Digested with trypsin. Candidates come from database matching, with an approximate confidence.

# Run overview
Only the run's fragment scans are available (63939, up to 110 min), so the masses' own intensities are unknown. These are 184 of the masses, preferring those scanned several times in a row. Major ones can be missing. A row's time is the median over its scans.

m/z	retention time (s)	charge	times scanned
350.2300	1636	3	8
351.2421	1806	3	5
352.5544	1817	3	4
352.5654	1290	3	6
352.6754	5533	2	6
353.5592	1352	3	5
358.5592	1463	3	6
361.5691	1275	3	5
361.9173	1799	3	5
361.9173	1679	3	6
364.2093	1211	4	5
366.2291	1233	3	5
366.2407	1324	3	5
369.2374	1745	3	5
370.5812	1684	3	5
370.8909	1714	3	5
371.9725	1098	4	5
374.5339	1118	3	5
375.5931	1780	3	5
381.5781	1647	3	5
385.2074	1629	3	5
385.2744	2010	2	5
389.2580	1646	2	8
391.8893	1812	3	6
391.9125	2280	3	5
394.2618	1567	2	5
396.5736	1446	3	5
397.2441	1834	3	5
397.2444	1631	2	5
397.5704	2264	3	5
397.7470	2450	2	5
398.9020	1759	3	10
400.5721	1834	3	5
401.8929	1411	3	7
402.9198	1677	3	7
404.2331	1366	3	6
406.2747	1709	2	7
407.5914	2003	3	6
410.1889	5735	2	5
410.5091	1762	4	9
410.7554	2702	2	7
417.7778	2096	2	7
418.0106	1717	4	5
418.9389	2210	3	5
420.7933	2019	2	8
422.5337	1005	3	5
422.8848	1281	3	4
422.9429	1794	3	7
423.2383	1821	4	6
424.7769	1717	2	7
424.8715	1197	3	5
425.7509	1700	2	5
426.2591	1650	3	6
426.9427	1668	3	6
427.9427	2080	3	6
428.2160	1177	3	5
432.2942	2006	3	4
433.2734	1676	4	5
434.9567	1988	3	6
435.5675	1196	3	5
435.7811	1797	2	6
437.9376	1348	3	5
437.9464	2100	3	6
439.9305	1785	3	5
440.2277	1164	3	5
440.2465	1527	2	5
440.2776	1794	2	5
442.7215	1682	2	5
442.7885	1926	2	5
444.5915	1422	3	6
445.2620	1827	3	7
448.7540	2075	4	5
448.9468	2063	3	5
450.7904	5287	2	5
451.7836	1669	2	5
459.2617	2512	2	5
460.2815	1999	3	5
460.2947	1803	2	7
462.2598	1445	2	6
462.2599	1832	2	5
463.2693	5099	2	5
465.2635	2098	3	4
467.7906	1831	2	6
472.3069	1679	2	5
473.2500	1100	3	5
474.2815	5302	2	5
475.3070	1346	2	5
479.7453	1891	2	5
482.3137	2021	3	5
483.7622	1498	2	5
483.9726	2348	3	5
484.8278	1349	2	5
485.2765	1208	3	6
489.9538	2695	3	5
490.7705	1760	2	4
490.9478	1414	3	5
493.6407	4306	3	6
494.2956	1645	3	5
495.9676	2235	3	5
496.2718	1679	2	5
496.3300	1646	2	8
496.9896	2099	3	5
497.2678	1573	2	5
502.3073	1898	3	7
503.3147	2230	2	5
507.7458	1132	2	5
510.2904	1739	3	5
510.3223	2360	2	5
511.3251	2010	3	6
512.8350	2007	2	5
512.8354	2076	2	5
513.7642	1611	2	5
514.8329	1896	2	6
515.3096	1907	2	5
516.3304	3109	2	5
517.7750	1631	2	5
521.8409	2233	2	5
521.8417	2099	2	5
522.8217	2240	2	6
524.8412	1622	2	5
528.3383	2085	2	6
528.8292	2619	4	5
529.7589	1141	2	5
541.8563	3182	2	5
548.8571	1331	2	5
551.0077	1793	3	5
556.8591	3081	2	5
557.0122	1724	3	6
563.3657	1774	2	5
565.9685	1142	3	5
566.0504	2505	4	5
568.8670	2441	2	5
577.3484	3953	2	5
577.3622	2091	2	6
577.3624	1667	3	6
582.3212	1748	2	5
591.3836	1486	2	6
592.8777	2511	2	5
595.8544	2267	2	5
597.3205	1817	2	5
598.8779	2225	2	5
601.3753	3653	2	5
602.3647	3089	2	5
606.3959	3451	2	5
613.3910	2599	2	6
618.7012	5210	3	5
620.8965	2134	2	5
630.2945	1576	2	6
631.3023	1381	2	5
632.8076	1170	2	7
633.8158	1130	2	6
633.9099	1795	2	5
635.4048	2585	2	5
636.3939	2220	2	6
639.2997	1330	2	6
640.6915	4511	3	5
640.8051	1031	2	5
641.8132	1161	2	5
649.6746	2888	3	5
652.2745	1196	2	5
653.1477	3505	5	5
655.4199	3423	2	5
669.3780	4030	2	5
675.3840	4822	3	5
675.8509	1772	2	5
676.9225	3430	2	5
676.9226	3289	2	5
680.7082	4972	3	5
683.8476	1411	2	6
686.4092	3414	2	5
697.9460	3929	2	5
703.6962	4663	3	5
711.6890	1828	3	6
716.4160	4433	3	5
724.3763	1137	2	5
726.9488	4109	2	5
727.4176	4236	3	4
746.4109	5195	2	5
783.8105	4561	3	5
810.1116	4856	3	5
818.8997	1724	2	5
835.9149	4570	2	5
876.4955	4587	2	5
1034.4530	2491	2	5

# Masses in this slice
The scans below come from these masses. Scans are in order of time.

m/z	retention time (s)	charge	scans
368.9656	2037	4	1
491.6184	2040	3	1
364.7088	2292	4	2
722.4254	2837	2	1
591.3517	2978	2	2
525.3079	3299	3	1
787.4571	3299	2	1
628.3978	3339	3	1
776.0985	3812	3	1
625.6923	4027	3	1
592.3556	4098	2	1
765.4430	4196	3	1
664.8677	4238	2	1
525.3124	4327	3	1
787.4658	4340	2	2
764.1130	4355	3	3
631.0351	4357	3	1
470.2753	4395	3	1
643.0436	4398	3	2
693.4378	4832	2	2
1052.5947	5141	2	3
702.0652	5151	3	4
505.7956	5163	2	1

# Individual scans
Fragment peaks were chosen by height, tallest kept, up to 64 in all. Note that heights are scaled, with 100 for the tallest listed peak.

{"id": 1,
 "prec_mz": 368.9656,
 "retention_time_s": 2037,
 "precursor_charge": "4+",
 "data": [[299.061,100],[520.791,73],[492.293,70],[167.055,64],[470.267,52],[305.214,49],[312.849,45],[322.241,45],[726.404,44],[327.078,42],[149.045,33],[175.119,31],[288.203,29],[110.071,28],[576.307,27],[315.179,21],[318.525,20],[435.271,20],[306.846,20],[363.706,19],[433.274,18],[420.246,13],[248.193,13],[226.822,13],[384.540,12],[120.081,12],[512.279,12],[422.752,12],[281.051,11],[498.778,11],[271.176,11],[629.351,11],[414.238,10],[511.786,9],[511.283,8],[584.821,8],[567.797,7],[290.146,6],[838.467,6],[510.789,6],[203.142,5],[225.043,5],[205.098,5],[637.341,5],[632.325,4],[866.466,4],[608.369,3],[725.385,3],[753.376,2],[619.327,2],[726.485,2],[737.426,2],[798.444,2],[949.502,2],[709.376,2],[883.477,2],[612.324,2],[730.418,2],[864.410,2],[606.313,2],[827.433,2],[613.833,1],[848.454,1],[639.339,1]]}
Top candidate: (tmtpro)-QTGRPHGFLR - firm, 99%
Annotation:
m/z 110.071: imm. H
m/z 120.081: imm. F
m/z 175.119: y1
m/z 205.098: int GF
m/z 271.176: y2-NH3
m/z 288.203: y2
m/z 305.214: tag ion
m/z 315.179: y5++
m/z 363.706: y6++
m/z 414.238: b5-NH3++
m/z 422.752: b5++
m/z 433.274: b1
m/z 435.271: y3
m/z 470.267: y8++
m/z 492.293: y4
m/z 510.789: b7-H2O++
m/z 511.283: b7-NH3++
m/z 511.786: y9-H2O++
m/z 512.279: y9-NH3++
m/z 520.791: y9++
m/z 612.324: y5-NH3
m/z 629.351: y5
m/z 709.376: y6-NH3
m/z 726.404: y6
m/z 730.418: b4-NH3

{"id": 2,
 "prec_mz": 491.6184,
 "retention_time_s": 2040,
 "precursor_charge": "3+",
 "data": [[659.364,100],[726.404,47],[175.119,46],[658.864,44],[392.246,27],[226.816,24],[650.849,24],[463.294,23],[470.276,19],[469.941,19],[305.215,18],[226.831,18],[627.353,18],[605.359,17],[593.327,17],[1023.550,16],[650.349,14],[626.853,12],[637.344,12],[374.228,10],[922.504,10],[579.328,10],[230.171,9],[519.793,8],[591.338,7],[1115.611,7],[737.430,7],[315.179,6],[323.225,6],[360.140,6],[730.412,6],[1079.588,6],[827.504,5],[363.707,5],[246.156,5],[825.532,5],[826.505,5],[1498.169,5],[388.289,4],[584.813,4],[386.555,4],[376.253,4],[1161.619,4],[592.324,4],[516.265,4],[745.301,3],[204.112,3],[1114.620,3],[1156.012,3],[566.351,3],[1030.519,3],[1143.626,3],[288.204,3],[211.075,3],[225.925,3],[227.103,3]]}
Same neutral mass as scan 1, at another charge and at about the same time. The peaks in common include scan 1's y1, y2, y5++, y6 and y6++.
Top candidate: (tmtpro)-QTGRPHGFLR - firm, 99%
Annotation:
m/z 175.119: y1
m/z 288.204: y2
m/z 305.215: tag ion
m/z 315.179: y5++
m/z 363.707: y6++
m/z 374.228: b4++
m/z 519.793: b7++
m/z 584.813: b8-NH3++
m/z 591.338: b3
m/z 593.327: b8++
m/z 726.404: y6
m/z 730.412: b4-NH3
m/z 922.504: y8-NH3
m/z 1023.550: y9-NH3

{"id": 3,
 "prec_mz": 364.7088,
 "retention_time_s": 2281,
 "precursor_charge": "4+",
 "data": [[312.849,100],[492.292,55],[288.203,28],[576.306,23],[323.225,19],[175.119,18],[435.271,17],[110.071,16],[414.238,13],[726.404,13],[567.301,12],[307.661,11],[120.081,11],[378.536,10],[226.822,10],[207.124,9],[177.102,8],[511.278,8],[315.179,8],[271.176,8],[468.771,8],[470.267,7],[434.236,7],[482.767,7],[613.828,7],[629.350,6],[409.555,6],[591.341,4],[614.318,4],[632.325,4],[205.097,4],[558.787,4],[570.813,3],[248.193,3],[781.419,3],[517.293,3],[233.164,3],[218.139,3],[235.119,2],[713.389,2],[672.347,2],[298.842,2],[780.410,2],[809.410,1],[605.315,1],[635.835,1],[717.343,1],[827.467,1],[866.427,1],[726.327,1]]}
Against scan 1, the neutral mass is about 17.03 Da lighter. Shared peaks include scan 1's y1, y2, y3, y4, y5, y5++, y6 and y8++. Moved by the same mass, divided by the ion's charge: scan 1's b5++ to 414.238.
Top candidate: (tmtpro)-Q(-nh3)TGRPHGFLR - fair, 70% or something unlisted - speculative, 30%
Annotation:
m/z 110.071: imm. H
m/z 120.081: imm. F
m/z 175.119: y1
m/z 177.102: int GF-CO
m/z 205.097: int GF
m/z 207.124: int PH-CO
m/z 218.139: y3++
m/z 235.119: int PH
m/z 271.176: y2-NH3
m/z 288.203: y2
m/z 315.179: y5++
m/z 414.238: b5++
m/z 435.271: y3
m/z 470.267: y8++
m/z 482.767: b6++
m/z 492.292: y4
m/z 511.278: b7++
m/z 517.293: b2
m/z 629.350: y5
m/z 713.389: b4-NH3
m/z 726.404: y6
m/z 827.467: b5

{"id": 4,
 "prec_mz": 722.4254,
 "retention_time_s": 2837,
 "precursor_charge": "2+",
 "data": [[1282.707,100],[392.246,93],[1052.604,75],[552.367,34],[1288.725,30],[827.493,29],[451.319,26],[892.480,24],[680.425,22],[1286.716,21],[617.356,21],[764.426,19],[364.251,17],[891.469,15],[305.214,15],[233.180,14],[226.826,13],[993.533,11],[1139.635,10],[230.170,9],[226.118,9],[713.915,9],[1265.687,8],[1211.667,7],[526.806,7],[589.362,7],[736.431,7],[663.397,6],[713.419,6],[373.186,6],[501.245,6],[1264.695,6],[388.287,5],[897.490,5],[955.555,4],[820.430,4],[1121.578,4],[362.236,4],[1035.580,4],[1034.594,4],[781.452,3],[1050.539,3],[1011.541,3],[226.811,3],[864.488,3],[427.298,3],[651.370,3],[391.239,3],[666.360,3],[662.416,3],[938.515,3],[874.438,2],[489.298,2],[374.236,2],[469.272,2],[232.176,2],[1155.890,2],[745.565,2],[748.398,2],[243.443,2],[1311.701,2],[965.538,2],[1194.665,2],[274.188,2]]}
Top candidate: (tmtpro)-SPQFQTK(tmtpro) - good, 95%
Annotation:
m/z 226.118: int PQ
m/z 305.214: tag ion
m/z 364.251: a1
m/z 373.186: int PQF
m/z 392.246: b1
m/z 451.319: y1
m/z 469.272: y5-H2O++
m/z 489.298: b2
m/z 501.245: int PQFQ
m/z 526.806: y6++
m/z 552.367: y2
m/z 589.362: a3
m/z 617.356: b3
m/z 662.416: y3-H2O
m/z 663.397: y3-NH3
m/z 680.425: y3
m/z 713.419: precursor-H2O++
m/z 713.915: precursor-NH3++
m/z 736.431: a4
m/z 764.426: b4
m/z 827.493: y4
m/z 864.488: a5
m/z 892.480: b5
m/z 955.555: y5
m/z 965.538: a6
m/z 993.533: b6
m/z 1034.594: y6-H2O
m/z 1035.580: y6-NH3
m/z 1052.604: y6

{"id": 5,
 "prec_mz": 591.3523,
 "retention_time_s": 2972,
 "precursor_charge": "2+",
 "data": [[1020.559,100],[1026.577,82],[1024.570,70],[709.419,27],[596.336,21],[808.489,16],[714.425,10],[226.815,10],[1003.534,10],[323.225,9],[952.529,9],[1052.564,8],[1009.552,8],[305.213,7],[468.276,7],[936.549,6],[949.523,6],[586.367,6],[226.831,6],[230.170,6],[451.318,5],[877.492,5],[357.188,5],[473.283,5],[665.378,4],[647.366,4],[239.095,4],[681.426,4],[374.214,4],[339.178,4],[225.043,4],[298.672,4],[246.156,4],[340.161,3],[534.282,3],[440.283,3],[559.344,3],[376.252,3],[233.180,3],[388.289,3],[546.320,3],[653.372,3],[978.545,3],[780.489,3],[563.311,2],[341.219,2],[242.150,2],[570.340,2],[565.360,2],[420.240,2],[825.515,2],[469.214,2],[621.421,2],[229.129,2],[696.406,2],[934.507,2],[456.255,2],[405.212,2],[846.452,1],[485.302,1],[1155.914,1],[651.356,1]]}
Top candidate: (tmtpro)-YQLVQAR - firm, 99%
Annotation:
m/z 229.129: y2-NH3
m/z 246.156: y2
m/z 305.213: tag ion
m/z 341.219: int QLV
m/z 357.188: y3-NH3
m/z 374.214: y3
m/z 440.283: a1
m/z 456.255: y4-NH3
m/z 468.276: b1
m/z 473.283: y4
m/z 586.367: y5
m/z 596.336: b2
m/z 681.426: a3
m/z 709.419: b3
m/z 714.425: y6
m/z 780.489: a4
m/z 808.489: b4
m/z 936.549: b5

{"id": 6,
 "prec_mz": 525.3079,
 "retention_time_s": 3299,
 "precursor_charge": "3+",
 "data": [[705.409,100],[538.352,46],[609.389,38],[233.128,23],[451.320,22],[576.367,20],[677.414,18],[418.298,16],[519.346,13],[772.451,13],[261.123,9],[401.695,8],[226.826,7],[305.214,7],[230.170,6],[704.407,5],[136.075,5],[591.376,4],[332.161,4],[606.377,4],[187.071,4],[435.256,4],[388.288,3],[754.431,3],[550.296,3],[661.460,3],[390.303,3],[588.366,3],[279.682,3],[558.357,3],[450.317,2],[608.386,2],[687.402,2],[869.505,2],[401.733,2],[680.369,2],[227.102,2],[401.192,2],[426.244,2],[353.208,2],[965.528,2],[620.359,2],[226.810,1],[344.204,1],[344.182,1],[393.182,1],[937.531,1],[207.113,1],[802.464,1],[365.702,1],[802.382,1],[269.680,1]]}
Top candidate: (tmtpro)-LTGEPYASK(tmtpro) - firm, 99%
Annotation:
m/z 136.075: imm. Y
m/z 187.071: int GE
m/z 227.102: int EP
m/z 233.128: int PY-CO
m/z 261.123: int PY
m/z 269.680: y2++
m/z 305.214: tag ion
m/z 332.161: int PYA
m/z 390.303: a1
m/z 418.298: b1
m/z 435.256: y5++
m/z 451.320: y1
m/z 519.346: b2
m/z 538.352: y2
m/z 558.357: b3-H2O
m/z 576.367: b3
m/z 591.376: y3-H2O
m/z 609.389: y3
m/z 677.414: a4
m/z 687.402: b4-H2O
m/z 705.409: b4
m/z 772.451: y4
m/z 802.464: b5
m/z 869.505: y5
m/z 937.531: a6
m/z 965.528: b6

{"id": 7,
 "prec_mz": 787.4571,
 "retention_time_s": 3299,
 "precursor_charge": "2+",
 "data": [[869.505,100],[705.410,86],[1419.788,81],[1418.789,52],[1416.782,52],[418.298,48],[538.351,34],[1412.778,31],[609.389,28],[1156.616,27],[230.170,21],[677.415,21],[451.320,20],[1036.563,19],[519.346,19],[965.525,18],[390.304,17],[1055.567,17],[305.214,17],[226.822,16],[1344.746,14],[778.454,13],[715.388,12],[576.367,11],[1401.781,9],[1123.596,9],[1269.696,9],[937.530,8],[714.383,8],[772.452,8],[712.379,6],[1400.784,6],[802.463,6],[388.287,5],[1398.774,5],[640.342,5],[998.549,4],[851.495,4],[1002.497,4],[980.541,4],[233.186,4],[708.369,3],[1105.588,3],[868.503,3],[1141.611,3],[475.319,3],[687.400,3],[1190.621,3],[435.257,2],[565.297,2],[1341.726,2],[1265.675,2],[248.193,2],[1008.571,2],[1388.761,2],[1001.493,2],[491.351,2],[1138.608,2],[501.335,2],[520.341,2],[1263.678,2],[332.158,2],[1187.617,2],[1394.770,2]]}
Same neutral mass as scan 6, in a different charge state and at about the same time. The peaks in common include that scan's b5, b6, y1, y2, y3, y4, y5 and y5++.
Top candidate: (tmtpro)-LTGEPYASK(tmtpro) - firm, 99%
Annotation:
m/z 305.214: tag ion
m/z 332.158: int PYA
m/z 390.304: a1
m/z 418.298: b1
m/z 435.257: y5++
m/z 451.320: y1
m/z 491.351: a2
m/z 501.335: b2-H2O
m/z 519.346: b2
m/z 520.341: y2-H2O
m/z 538.351: y2
m/z 576.367: b3
m/z 609.389: y3
m/z 677.415: a4
m/z 687.400: b4-H2O
m/z 705.410: b4
m/z 772.452: y4
m/z 778.454: precursor-H2O++
m/z 802.463: b5
m/z 851.495: y5-H2O
m/z 869.505: y5
m/z 937.530: a6
m/z 965.525: b6
m/z 980.541: y6-H2O
m/z 998.549: y6
m/z 1008.571: a7
m/z 1036.563: b7
m/z 1055.567: y7
m/z 1105.588: b8-H2O
m/z 1123.596: b8
m/z 1138.608: y8-H2O
m/z 1156.616: y8

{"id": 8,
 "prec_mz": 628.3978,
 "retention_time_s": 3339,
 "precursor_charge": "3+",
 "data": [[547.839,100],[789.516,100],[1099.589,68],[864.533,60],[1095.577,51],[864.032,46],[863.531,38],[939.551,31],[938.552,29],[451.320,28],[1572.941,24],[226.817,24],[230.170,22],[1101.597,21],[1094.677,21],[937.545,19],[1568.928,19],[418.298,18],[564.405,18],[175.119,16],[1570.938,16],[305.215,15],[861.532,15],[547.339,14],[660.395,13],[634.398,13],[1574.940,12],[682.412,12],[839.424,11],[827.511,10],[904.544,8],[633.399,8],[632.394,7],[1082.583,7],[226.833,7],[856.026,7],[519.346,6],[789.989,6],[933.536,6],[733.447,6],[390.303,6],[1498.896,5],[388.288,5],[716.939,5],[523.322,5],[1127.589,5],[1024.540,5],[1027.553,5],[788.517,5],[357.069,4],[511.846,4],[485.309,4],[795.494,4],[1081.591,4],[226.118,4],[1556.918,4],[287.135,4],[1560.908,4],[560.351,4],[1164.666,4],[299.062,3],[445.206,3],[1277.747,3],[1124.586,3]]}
Top candidate: (tmtpro)-LEK(tmtpro)DPQLK(tmtpro) - firm, 99%
Annotation:
m/z 305.215: tag ion
m/z 390.303: a1
m/z 418.298: b1
m/z 451.320: y1
m/z 519.346: a2
m/z 547.339: b2
m/z 547.839: b4++
m/z 564.405: y2
m/z 660.395: b6++
m/z 716.939: b7++
m/z 733.447: y7++
m/z 789.516: y4
m/z 904.544: y5
m/z 1094.677: b4

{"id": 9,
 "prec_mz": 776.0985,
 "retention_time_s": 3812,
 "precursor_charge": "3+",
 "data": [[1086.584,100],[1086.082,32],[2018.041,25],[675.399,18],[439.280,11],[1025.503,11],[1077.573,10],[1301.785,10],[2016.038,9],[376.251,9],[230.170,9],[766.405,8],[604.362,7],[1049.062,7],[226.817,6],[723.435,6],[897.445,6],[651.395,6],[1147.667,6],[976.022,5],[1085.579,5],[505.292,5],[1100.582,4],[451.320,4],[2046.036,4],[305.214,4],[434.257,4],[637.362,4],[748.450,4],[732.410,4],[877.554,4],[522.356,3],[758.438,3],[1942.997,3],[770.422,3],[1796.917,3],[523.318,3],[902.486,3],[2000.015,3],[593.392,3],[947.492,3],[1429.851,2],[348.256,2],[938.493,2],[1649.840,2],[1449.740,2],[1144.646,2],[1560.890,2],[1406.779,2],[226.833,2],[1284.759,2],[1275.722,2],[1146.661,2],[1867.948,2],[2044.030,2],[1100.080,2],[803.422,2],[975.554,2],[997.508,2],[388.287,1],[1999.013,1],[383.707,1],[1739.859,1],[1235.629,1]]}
Top candidate: (tmtpro)-AFNEMQPIVDRQAAK(tmtpro) - firm, 99%
Annotation:
m/z 305.214: tag ion
m/z 348.256: a1
m/z 376.251: b1
m/z 439.280: y5++
m/z 451.320: y1
m/z 522.356: y2
m/z 523.318: b2
m/z 593.392: y3
m/z 637.362: b3
m/z 651.395: y9++
m/z 766.405: b4
m/z 770.422: precursor-NH3+++
m/z 803.422: b11++
m/z 877.554: y5
m/z 897.445: b5
m/z 902.486: y13++
m/z 938.493: b14++
m/z 975.554: y6-NH3
m/z 976.022: y14++
m/z 997.508: a6
m/z 1025.503: b6
m/z 1235.629: b8
m/z 1284.759: y9-NH3
m/z 1301.785: y9
m/z 1429.851: y10
m/z 1449.740: b10
m/z 1560.890: y11

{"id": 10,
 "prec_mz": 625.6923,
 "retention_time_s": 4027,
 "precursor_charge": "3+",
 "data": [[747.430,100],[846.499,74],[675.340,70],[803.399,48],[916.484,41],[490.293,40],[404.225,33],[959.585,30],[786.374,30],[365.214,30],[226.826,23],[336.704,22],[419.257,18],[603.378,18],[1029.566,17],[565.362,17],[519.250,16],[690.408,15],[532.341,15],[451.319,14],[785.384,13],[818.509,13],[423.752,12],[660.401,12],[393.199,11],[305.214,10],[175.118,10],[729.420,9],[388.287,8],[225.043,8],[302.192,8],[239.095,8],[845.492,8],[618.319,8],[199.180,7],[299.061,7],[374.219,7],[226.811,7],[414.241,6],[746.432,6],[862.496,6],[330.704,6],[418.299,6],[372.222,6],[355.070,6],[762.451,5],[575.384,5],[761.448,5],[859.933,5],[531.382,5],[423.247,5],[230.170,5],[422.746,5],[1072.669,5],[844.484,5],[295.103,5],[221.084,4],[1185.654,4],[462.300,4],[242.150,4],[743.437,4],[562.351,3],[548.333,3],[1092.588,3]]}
Top candidate: (tmtpro)-GQISGVLIQGVDTQR - firm, 99%
Annotation:
m/z 175.118: y1
m/z 242.150: int QI
m/z 305.214: tag ion
m/z 393.199: y7-H2O++
m/z 404.225: y3
m/z 462.300: a2
m/z 490.293: b2
m/z 519.250: y4
m/z 575.384: a3
m/z 603.378: b3
m/z 618.319: y5
m/z 675.340: y6
m/z 690.408: b4
m/z 729.420: b5-H2O
m/z 747.430: b5
m/z 785.384: y7-H2O
m/z 786.374: y7-NH3
m/z 803.399: y7
m/z 818.509: a6
m/z 846.499: b6
m/z 916.484: y8
m/z 959.585: b7
m/z 1029.566: y9
m/z 1072.669: b8
m/z 1185.654: y11

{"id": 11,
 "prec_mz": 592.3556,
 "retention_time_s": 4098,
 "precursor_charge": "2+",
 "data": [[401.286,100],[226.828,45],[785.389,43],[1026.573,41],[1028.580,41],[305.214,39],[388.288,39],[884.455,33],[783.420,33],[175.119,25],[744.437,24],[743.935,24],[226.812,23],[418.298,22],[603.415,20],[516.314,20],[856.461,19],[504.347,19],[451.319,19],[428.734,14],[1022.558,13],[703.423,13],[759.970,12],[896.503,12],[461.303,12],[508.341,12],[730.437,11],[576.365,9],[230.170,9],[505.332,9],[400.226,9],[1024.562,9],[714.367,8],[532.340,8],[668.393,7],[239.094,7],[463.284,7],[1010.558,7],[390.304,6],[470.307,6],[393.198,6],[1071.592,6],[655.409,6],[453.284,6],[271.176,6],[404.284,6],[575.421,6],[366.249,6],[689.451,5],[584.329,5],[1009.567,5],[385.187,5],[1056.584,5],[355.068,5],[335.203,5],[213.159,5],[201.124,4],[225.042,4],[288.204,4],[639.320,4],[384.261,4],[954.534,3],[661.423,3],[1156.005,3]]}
Top candidate: (tmtpro)-ISYN(deam)LLR - firm, 99%
Annotation:
m/z 175.119: y1
m/z 271.176: y2-NH3
m/z 288.204: y2
m/z 305.214: tag ion
m/z 384.261: y3-NH3
m/z 390.304: a1
m/z 401.286: y3
m/z 418.298: b1
m/z 505.332: b2
m/z 516.314: y4
m/z 668.393: b3
m/z 783.420: b4
m/z 896.503: b5

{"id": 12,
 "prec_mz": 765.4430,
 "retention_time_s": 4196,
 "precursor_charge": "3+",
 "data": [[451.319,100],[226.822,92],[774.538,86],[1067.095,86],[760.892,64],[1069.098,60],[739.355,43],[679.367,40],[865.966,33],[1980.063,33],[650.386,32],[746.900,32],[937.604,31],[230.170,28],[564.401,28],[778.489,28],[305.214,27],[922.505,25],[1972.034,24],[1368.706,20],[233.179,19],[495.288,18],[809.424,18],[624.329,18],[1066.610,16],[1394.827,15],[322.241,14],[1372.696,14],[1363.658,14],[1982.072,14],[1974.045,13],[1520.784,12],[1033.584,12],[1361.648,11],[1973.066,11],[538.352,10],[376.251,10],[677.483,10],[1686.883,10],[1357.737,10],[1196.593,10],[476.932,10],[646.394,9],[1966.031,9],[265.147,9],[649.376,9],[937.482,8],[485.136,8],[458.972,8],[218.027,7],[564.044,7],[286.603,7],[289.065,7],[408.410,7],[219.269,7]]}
Top candidate: (tmtpro)-W(kyn)EDGK(tmtpro)EYPLIK(tmtpro) - good, 90%
Annotation:
m/z 305.214: tag ion
m/z 451.319: y1
m/z 495.288: b1
m/z 564.401: y2
m/z 624.329: b2
m/z 677.483: y3
m/z 679.367: b6++
m/z 739.355: b3
m/z 760.892: b7++
m/z 774.538: y4
m/z 778.489: y8++
m/z 809.424: b8++
m/z 865.966: b9++
m/z 922.505: b10++
m/z 937.604: y5
m/z 1357.737: b6
m/z 1520.784: b7

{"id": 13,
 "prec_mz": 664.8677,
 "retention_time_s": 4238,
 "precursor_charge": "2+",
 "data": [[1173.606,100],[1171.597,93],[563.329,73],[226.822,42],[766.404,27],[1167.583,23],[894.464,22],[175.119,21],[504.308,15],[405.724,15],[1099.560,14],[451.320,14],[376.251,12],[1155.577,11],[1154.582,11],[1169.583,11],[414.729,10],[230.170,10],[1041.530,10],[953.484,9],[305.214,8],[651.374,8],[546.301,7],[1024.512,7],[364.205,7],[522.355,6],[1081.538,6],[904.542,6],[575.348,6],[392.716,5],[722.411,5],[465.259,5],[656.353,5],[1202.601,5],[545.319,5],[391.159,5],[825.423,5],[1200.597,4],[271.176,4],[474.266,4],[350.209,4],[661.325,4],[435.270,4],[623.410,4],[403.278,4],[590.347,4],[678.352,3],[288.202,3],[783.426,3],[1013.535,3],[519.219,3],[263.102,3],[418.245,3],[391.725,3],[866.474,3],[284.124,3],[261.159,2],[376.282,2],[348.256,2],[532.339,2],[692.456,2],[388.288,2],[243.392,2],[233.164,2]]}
Top candidate: (tmtpro)-AQFDQFLR - firm, 99%
Annotation:
m/z 175.119: y1
m/z 271.176: y2-NH3
m/z 288.202: y2
m/z 305.214: tag ion
m/z 348.256: a1
m/z 376.251: b1
m/z 391.159: int QFD
m/z 418.245: y3-NH3
m/z 435.270: y3
m/z 504.308: b2
m/z 519.219: int QFDQ
m/z 545.319: y4-H2O
m/z 546.301: y4-NH3
m/z 563.329: y4
m/z 651.374: b3
m/z 656.353: precursor-NH3++
m/z 661.325: y5-NH3
m/z 678.352: y5
m/z 766.404: b4
m/z 825.423: y6
m/z 894.464: b5
m/z 953.484: y7
m/z 1013.535: a6
m/z 1024.512: b6-NH3
m/z 1041.530: b6

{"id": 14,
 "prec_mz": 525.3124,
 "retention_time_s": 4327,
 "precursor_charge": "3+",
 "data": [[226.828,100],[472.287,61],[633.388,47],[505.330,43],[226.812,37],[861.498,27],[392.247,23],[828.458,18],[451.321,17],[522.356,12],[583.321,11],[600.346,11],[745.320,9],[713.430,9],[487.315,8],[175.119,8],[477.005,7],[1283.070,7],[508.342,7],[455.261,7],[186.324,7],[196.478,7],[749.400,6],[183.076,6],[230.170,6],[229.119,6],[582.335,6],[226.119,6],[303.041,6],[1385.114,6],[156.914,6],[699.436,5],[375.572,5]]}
Top candidate: (tmtpro)-SLQLDIQPSLR - firm, 99%
Annotation:
m/z 175.119: y1
m/z 226.119: int QP
m/z 229.119: int LD
m/z 392.247: b1
m/z 455.261: y4-NH3
m/z 472.287: y4
m/z 487.315: b2-H2O
m/z 505.330: b2
m/z 582.335: y5-H2O
m/z 583.321: y5-NH3
m/z 600.346: y5
m/z 633.388: b3
m/z 713.430: y6
m/z 828.458: y7
m/z 861.498: b5

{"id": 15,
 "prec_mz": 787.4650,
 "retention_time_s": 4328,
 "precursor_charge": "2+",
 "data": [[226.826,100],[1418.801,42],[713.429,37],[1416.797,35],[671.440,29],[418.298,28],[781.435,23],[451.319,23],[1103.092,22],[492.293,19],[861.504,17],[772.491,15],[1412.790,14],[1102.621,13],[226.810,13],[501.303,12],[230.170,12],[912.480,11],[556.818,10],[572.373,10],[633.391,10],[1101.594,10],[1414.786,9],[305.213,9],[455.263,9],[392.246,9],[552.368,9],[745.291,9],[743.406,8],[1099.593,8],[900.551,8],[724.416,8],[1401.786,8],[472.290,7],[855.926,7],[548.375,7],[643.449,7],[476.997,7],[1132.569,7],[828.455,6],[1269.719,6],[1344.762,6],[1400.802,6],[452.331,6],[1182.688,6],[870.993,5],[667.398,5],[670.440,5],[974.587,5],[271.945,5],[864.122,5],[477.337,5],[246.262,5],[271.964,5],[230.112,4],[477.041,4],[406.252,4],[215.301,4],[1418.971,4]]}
Same neutral mass as scan 14, at another charge and at about the same time. Recurring here: scan 14's b1, b3, b5, y4, y6 and y7.
Top candidate: (tmtpro)-SLQLDIQPSLR - firm, 99%
Annotation:
m/z 305.213: tag ion
m/z 392.246: b1
m/z 455.263: y4-NH3
m/z 472.290: y4
m/z 477.337: a2
m/z 633.391: b3
m/z 713.429: y6
m/z 828.455: y7
m/z 861.504: b5
m/z 974.587: b6
m/z 1182.688: y10
m/z 1269.719: b9-NH3

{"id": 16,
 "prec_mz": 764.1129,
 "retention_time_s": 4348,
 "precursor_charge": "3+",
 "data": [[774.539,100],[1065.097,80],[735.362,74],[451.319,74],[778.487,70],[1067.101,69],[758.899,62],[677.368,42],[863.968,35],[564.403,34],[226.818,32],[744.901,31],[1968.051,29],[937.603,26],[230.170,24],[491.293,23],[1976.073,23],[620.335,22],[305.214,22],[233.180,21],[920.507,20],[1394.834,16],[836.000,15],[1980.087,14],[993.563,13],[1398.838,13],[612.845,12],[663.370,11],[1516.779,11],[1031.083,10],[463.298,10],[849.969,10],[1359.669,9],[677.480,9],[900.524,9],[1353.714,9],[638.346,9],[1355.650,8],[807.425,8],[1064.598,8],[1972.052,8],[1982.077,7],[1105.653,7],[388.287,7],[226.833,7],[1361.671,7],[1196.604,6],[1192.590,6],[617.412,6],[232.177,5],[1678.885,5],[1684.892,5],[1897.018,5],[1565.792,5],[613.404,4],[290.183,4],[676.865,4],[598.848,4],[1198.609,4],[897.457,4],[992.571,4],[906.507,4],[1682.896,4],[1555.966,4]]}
Relative to scan 12, this peptide measures about 3.99 Da lighter. Recurring here: that scan's y1, y2, y3, y4, y5 and y8++. Shifted by that mass, divided by the ion's charge: that scan's b1 to 491.293, b2 to 620.335, b3 to 735.362, b6++ to 677.368, b7 to 1516.779.
Top candidate: (tmtpro)-WEDGK(tmtpro)EYPLIK(tmtpro) - firm, 99%
Annotation:
m/z 305.214: tag ion
m/z 451.319: y1
m/z 463.298: a1
m/z 491.293: b1
m/z 564.403: y2
m/z 612.845: b5++
m/z 620.335: b2
m/z 677.368: b6++
m/z 677.480: y3
m/z 735.362: b3
m/z 758.899: b7++
m/z 774.539: y4
m/z 778.487: y8++
m/z 807.425: b8++
m/z 836.000: y9++
m/z 863.968: b9++
m/z 900.524: y10++
m/z 920.507: b10++
m/z 937.603: y5
m/z 1516.779: b7
m/z 1555.966: y8

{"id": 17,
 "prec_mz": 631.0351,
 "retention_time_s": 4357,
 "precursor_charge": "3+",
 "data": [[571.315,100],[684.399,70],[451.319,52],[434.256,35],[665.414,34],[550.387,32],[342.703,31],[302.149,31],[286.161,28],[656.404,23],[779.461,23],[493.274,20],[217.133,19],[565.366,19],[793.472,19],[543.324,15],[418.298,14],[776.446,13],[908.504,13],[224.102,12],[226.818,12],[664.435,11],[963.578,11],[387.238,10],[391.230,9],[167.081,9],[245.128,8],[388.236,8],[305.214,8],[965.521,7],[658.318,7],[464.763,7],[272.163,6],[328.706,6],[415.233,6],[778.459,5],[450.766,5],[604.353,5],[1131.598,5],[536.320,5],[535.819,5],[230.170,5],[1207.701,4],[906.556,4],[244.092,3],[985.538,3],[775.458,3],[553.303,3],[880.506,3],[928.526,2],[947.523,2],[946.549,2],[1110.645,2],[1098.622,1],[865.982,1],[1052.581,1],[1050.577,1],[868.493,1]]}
Top candidate: (tmtpro)-EHLPFGLQDVK(tmtpro) - firm, 99%
Annotation:
m/z 217.133: int PF-CO
m/z 244.092: int QD
m/z 245.128: int PF
m/z 286.161: b2++
m/z 302.149: int PFG
m/z 305.214: tag ion
m/z 342.703: b3++
m/z 388.236: y4-H2O++
m/z 391.230: b4++
m/z 415.233: int LPFG
m/z 434.256: b1
m/z 451.319: y1
m/z 464.763: b5++
m/z 493.274: b6++
m/z 543.324: a2
m/z 550.387: y2
m/z 553.303: b2-H2O
m/z 571.315: b2
m/z 604.353: y8++
m/z 656.404: a3
m/z 658.318: int PFGLQD
m/z 665.414: y3
m/z 684.399: b3
m/z 775.458: y4-H2O
m/z 776.446: y4-NH3
m/z 793.472: y4
m/z 906.556: y5
m/z 928.526: b5
m/z 946.549: y6-NH3
m/z 963.578: y6
m/z 985.538: b6
m/z 1098.622: b7
m/z 1110.645: y7
m/z 1207.701: y8

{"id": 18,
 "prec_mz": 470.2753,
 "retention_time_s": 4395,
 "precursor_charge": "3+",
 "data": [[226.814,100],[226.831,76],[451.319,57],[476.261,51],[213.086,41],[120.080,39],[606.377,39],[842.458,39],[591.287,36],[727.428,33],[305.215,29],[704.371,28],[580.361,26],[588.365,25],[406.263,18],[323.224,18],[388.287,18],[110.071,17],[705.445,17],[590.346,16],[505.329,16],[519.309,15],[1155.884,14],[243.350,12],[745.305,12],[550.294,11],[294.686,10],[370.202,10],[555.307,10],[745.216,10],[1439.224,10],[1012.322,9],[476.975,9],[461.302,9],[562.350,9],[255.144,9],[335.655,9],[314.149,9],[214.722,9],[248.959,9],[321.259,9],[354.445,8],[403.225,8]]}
Top candidate: (tmtpro)-TVTVLDGFPR - firm, 99%
Annotation:
m/z 120.080: imm. F
m/z 255.144: y2-NH3
m/z 305.215: tag ion
m/z 406.263: b1
m/z 476.261: y4
m/z 505.329: b2
m/z 588.365: b3-H2O
m/z 591.287: y5
m/z 606.377: b3
m/z 704.371: y6
m/z 705.445: b4

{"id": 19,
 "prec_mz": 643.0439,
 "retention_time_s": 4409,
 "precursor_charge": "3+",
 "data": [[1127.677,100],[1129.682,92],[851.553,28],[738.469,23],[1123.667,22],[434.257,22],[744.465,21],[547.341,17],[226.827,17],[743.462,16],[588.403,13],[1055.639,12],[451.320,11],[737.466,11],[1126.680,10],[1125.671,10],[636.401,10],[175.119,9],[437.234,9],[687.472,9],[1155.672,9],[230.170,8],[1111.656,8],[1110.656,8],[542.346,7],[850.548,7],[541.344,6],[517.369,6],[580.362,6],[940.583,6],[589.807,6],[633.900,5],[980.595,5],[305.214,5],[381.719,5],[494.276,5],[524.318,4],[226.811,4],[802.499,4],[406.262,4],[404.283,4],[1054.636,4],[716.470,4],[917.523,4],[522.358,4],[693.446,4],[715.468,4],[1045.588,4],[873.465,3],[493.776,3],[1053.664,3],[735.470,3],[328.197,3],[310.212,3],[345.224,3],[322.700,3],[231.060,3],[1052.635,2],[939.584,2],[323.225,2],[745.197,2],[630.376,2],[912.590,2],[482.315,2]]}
Top candidate: (tmtpro)-VIAVDDQFVNAK(tmtpro) - good, 90%
Annotation:
m/z 305.214: tag ion
m/z 404.283: b1
m/z 451.320: y1
m/z 517.369: b2
m/z 522.358: y2
m/z 588.403: b3
m/z 636.401: y3
m/z 687.472: b4
m/z 735.470: y4
m/z 802.499: b5
m/z 917.523: b6
m/z 1045.588: b7
Further peaks fit a co-eluting peptide: (tmtpro)-ELPVPVIGR [z=2] - y1 175.119, y3 345.224, y5 541.344, b2 547.341, y7 737.466, b4 743.462, y8 850.548, b6 939.584

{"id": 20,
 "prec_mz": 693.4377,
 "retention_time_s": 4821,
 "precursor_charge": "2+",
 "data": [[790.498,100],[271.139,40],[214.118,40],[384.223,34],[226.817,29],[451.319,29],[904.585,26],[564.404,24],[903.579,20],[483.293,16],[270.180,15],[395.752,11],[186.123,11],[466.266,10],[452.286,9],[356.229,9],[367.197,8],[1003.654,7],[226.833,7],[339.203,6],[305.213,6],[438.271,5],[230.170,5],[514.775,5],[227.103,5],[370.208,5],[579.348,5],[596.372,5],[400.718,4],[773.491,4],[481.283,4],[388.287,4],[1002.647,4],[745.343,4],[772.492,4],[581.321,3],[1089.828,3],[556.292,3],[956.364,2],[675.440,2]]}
Top candidate: NVGLVLPELK(tmtpro) - firm, 99%
Annotation:
m/z 186.123: a2
m/z 214.118: b2
m/z 227.103: int PE
m/z 270.180: int VGL
m/z 271.139: b3
m/z 305.213: tag ion
m/z 356.229: a4
m/z 367.197: b4-NH3
m/z 384.223: b4
m/z 451.319: y1
m/z 466.266: b5-NH3
m/z 483.293: b5
m/z 564.404: y2
m/z 579.348: b6-NH3
m/z 596.372: b6
m/z 675.440: y3-H2O
m/z 772.492: y4-H2O
m/z 790.498: y4
m/z 903.579: y5
m/z 1002.647: y6

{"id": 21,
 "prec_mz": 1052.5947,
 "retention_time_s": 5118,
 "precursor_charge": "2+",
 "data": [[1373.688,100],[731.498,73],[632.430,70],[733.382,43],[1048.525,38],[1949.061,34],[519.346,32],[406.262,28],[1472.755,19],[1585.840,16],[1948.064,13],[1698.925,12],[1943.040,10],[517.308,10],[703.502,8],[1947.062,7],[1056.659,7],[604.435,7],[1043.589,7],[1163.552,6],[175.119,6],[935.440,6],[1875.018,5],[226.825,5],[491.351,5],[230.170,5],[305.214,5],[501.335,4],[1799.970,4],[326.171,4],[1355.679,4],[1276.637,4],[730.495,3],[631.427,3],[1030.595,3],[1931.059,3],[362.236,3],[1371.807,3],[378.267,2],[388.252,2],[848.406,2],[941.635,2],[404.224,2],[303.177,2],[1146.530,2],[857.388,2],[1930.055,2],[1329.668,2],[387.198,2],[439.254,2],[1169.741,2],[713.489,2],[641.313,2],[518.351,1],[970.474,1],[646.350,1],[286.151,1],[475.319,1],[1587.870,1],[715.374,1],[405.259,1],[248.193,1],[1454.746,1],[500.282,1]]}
Top candidate: (tmtpro)-TILVPIDISDSELTQR - firm, 99%
Annotation:
m/z 175.119: y1
m/z 286.151: y2-NH3
m/z 303.177: y2
m/z 305.214: tag ion
m/z 326.171: int PID
m/z 378.267: a1
m/z 387.198: y3-NH3
m/z 404.224: y3
m/z 406.262: b1
m/z 439.254: int PIDI
m/z 491.351: a2
m/z 500.282: y4-NH3
m/z 501.335: b2-H2O
m/z 517.308: y4
m/z 519.346: b2
m/z 604.435: a3
m/z 632.430: b3
m/z 641.313: int PIDISD
m/z 646.350: y5
m/z 703.502: a4
m/z 713.489: b4-H2O
m/z 715.374: y6-H2O
m/z 731.498: b4
m/z 733.382: y6
m/z 848.406: y7
m/z 935.440: y8
m/z 941.635: b6
m/z 1043.589: precursor-H2O++
m/z 1048.525: y9
m/z 1056.659: b7
m/z 1146.530: y10-NH3
m/z 1163.552: y10
m/z 1169.741: b8
m/z 1276.637: y11
m/z 1355.679: y12-H2O
m/z 1371.807: b10
m/z 1373.688: y12
m/z 1454.746: y13-H2O
m/z 1472.755: y13
m/z 1585.840: y14
m/z 1587.870: b12
m/z 1698.925: y15
m/z 1930.055: b15
m/z 1931.059: b15 13C

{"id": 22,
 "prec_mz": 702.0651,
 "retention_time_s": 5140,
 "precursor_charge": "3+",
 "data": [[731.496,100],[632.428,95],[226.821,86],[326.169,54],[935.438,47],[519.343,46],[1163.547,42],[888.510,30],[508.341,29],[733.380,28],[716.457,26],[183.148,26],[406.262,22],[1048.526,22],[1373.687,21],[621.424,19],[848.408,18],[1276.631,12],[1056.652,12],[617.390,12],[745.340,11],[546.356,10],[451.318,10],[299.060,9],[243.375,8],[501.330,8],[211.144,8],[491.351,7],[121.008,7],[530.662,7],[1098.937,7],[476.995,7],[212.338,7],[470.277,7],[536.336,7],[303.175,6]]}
The same neutral mass as scan 21, at another charge and at about the same time. Recurring here: scan 21's y2, y6, y7, y8, y9, y10, y11 and y12.
Top candidate: (tmtpro)-TILVPIDISDSELTQR - firm, 99%
Annotation:
m/z 183.148: int PI-CO
m/z 211.144: int PI
m/z 303.175: y2
m/z 326.169: int PID
m/z 406.262: b1
m/z 491.351: a2
m/z 501.330: b2-H2O
m/z 519.343: b2
m/z 632.428: b3
m/z 731.496: b4
m/z 733.380: y6
m/z 848.408: y7
m/z 935.438: y8
m/z 1048.526: y9
m/z 1056.652: b7
m/z 1163.547: y10
m/z 1276.631: y11
m/z 1373.687: y12

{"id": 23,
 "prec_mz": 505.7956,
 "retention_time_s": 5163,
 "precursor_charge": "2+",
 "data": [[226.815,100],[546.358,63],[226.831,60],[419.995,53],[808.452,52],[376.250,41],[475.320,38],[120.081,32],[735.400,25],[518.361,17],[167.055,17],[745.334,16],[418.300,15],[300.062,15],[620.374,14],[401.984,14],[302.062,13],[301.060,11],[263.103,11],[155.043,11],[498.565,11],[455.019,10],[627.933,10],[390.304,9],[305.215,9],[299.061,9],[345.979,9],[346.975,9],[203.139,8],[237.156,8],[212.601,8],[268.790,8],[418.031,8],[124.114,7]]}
Top candidate: (tmtpro)-LGAFDAL - fair, 75% or something unlisted - speculative, 25%
Annotation:
m/z 120.081: imm. F
m/z 203.139: y2
m/z 305.215: tag ion
m/z 390.304: a1
m/z 418.300: b1
m/z 475.320: b2
m/z 518.361: a3
m/z 546.358: b3
m/z 808.452: b5

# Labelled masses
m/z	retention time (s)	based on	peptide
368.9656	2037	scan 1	(tmtpro)-QTGRPHGFLR
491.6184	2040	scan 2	(tmtpro)-QTGRPHGFLR
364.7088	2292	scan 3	(tmtpro)-Q(-nh3)TGRPHGFLR (uncertain)
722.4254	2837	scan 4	(tmtpro)-SPQFQTK(tmtpro)
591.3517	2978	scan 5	(tmtpro)-YQLVQAR
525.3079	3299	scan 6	(tmtpro)-LTGEPYASK(tmtpro)
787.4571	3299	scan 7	(tmtpro)-LTGEPYASK(tmtpro)
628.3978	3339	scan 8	(tmtpro)-LEK(tmtpro)DPQLK(tmtpro)
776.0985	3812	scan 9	(tmtpro)-AFNEMQPIVDRQAAK(tmtpro)
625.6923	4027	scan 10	(tmtpro)-GQISGVLIQGVDTQR
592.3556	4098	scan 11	(tmtpro)-ISYN(deam)LLR
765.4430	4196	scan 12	(tmtpro)-W(kyn)EDGK(tmtpro)EYPLIK(tmtpro)
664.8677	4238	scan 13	(tmtpro)-AQFDQFLR
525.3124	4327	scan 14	(tmtpro)-SLQLDIQPSLR
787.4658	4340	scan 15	(tmtpro)-SLQLDIQPSLR
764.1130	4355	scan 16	(tmtpro)-WEDGK(tmtpro)EYPLIK(tmtpro)
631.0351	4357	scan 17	(tmtpro)-EHLPFGLQDVK(tmtpro)
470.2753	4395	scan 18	(tmtpro)-TVTVLDGFPR
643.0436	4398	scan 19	(tmtpro)-VIAVDDQFVNAK(tmtpro)
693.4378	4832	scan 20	NVGLVLPELK(tmtpro)
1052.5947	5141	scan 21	(tmtpro)-TILVPIDISDSELTQR
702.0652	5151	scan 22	(tmtpro)-TILVPIDISDSELTQR
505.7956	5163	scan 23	(tmtpro)-LGAFDAL (uncertain)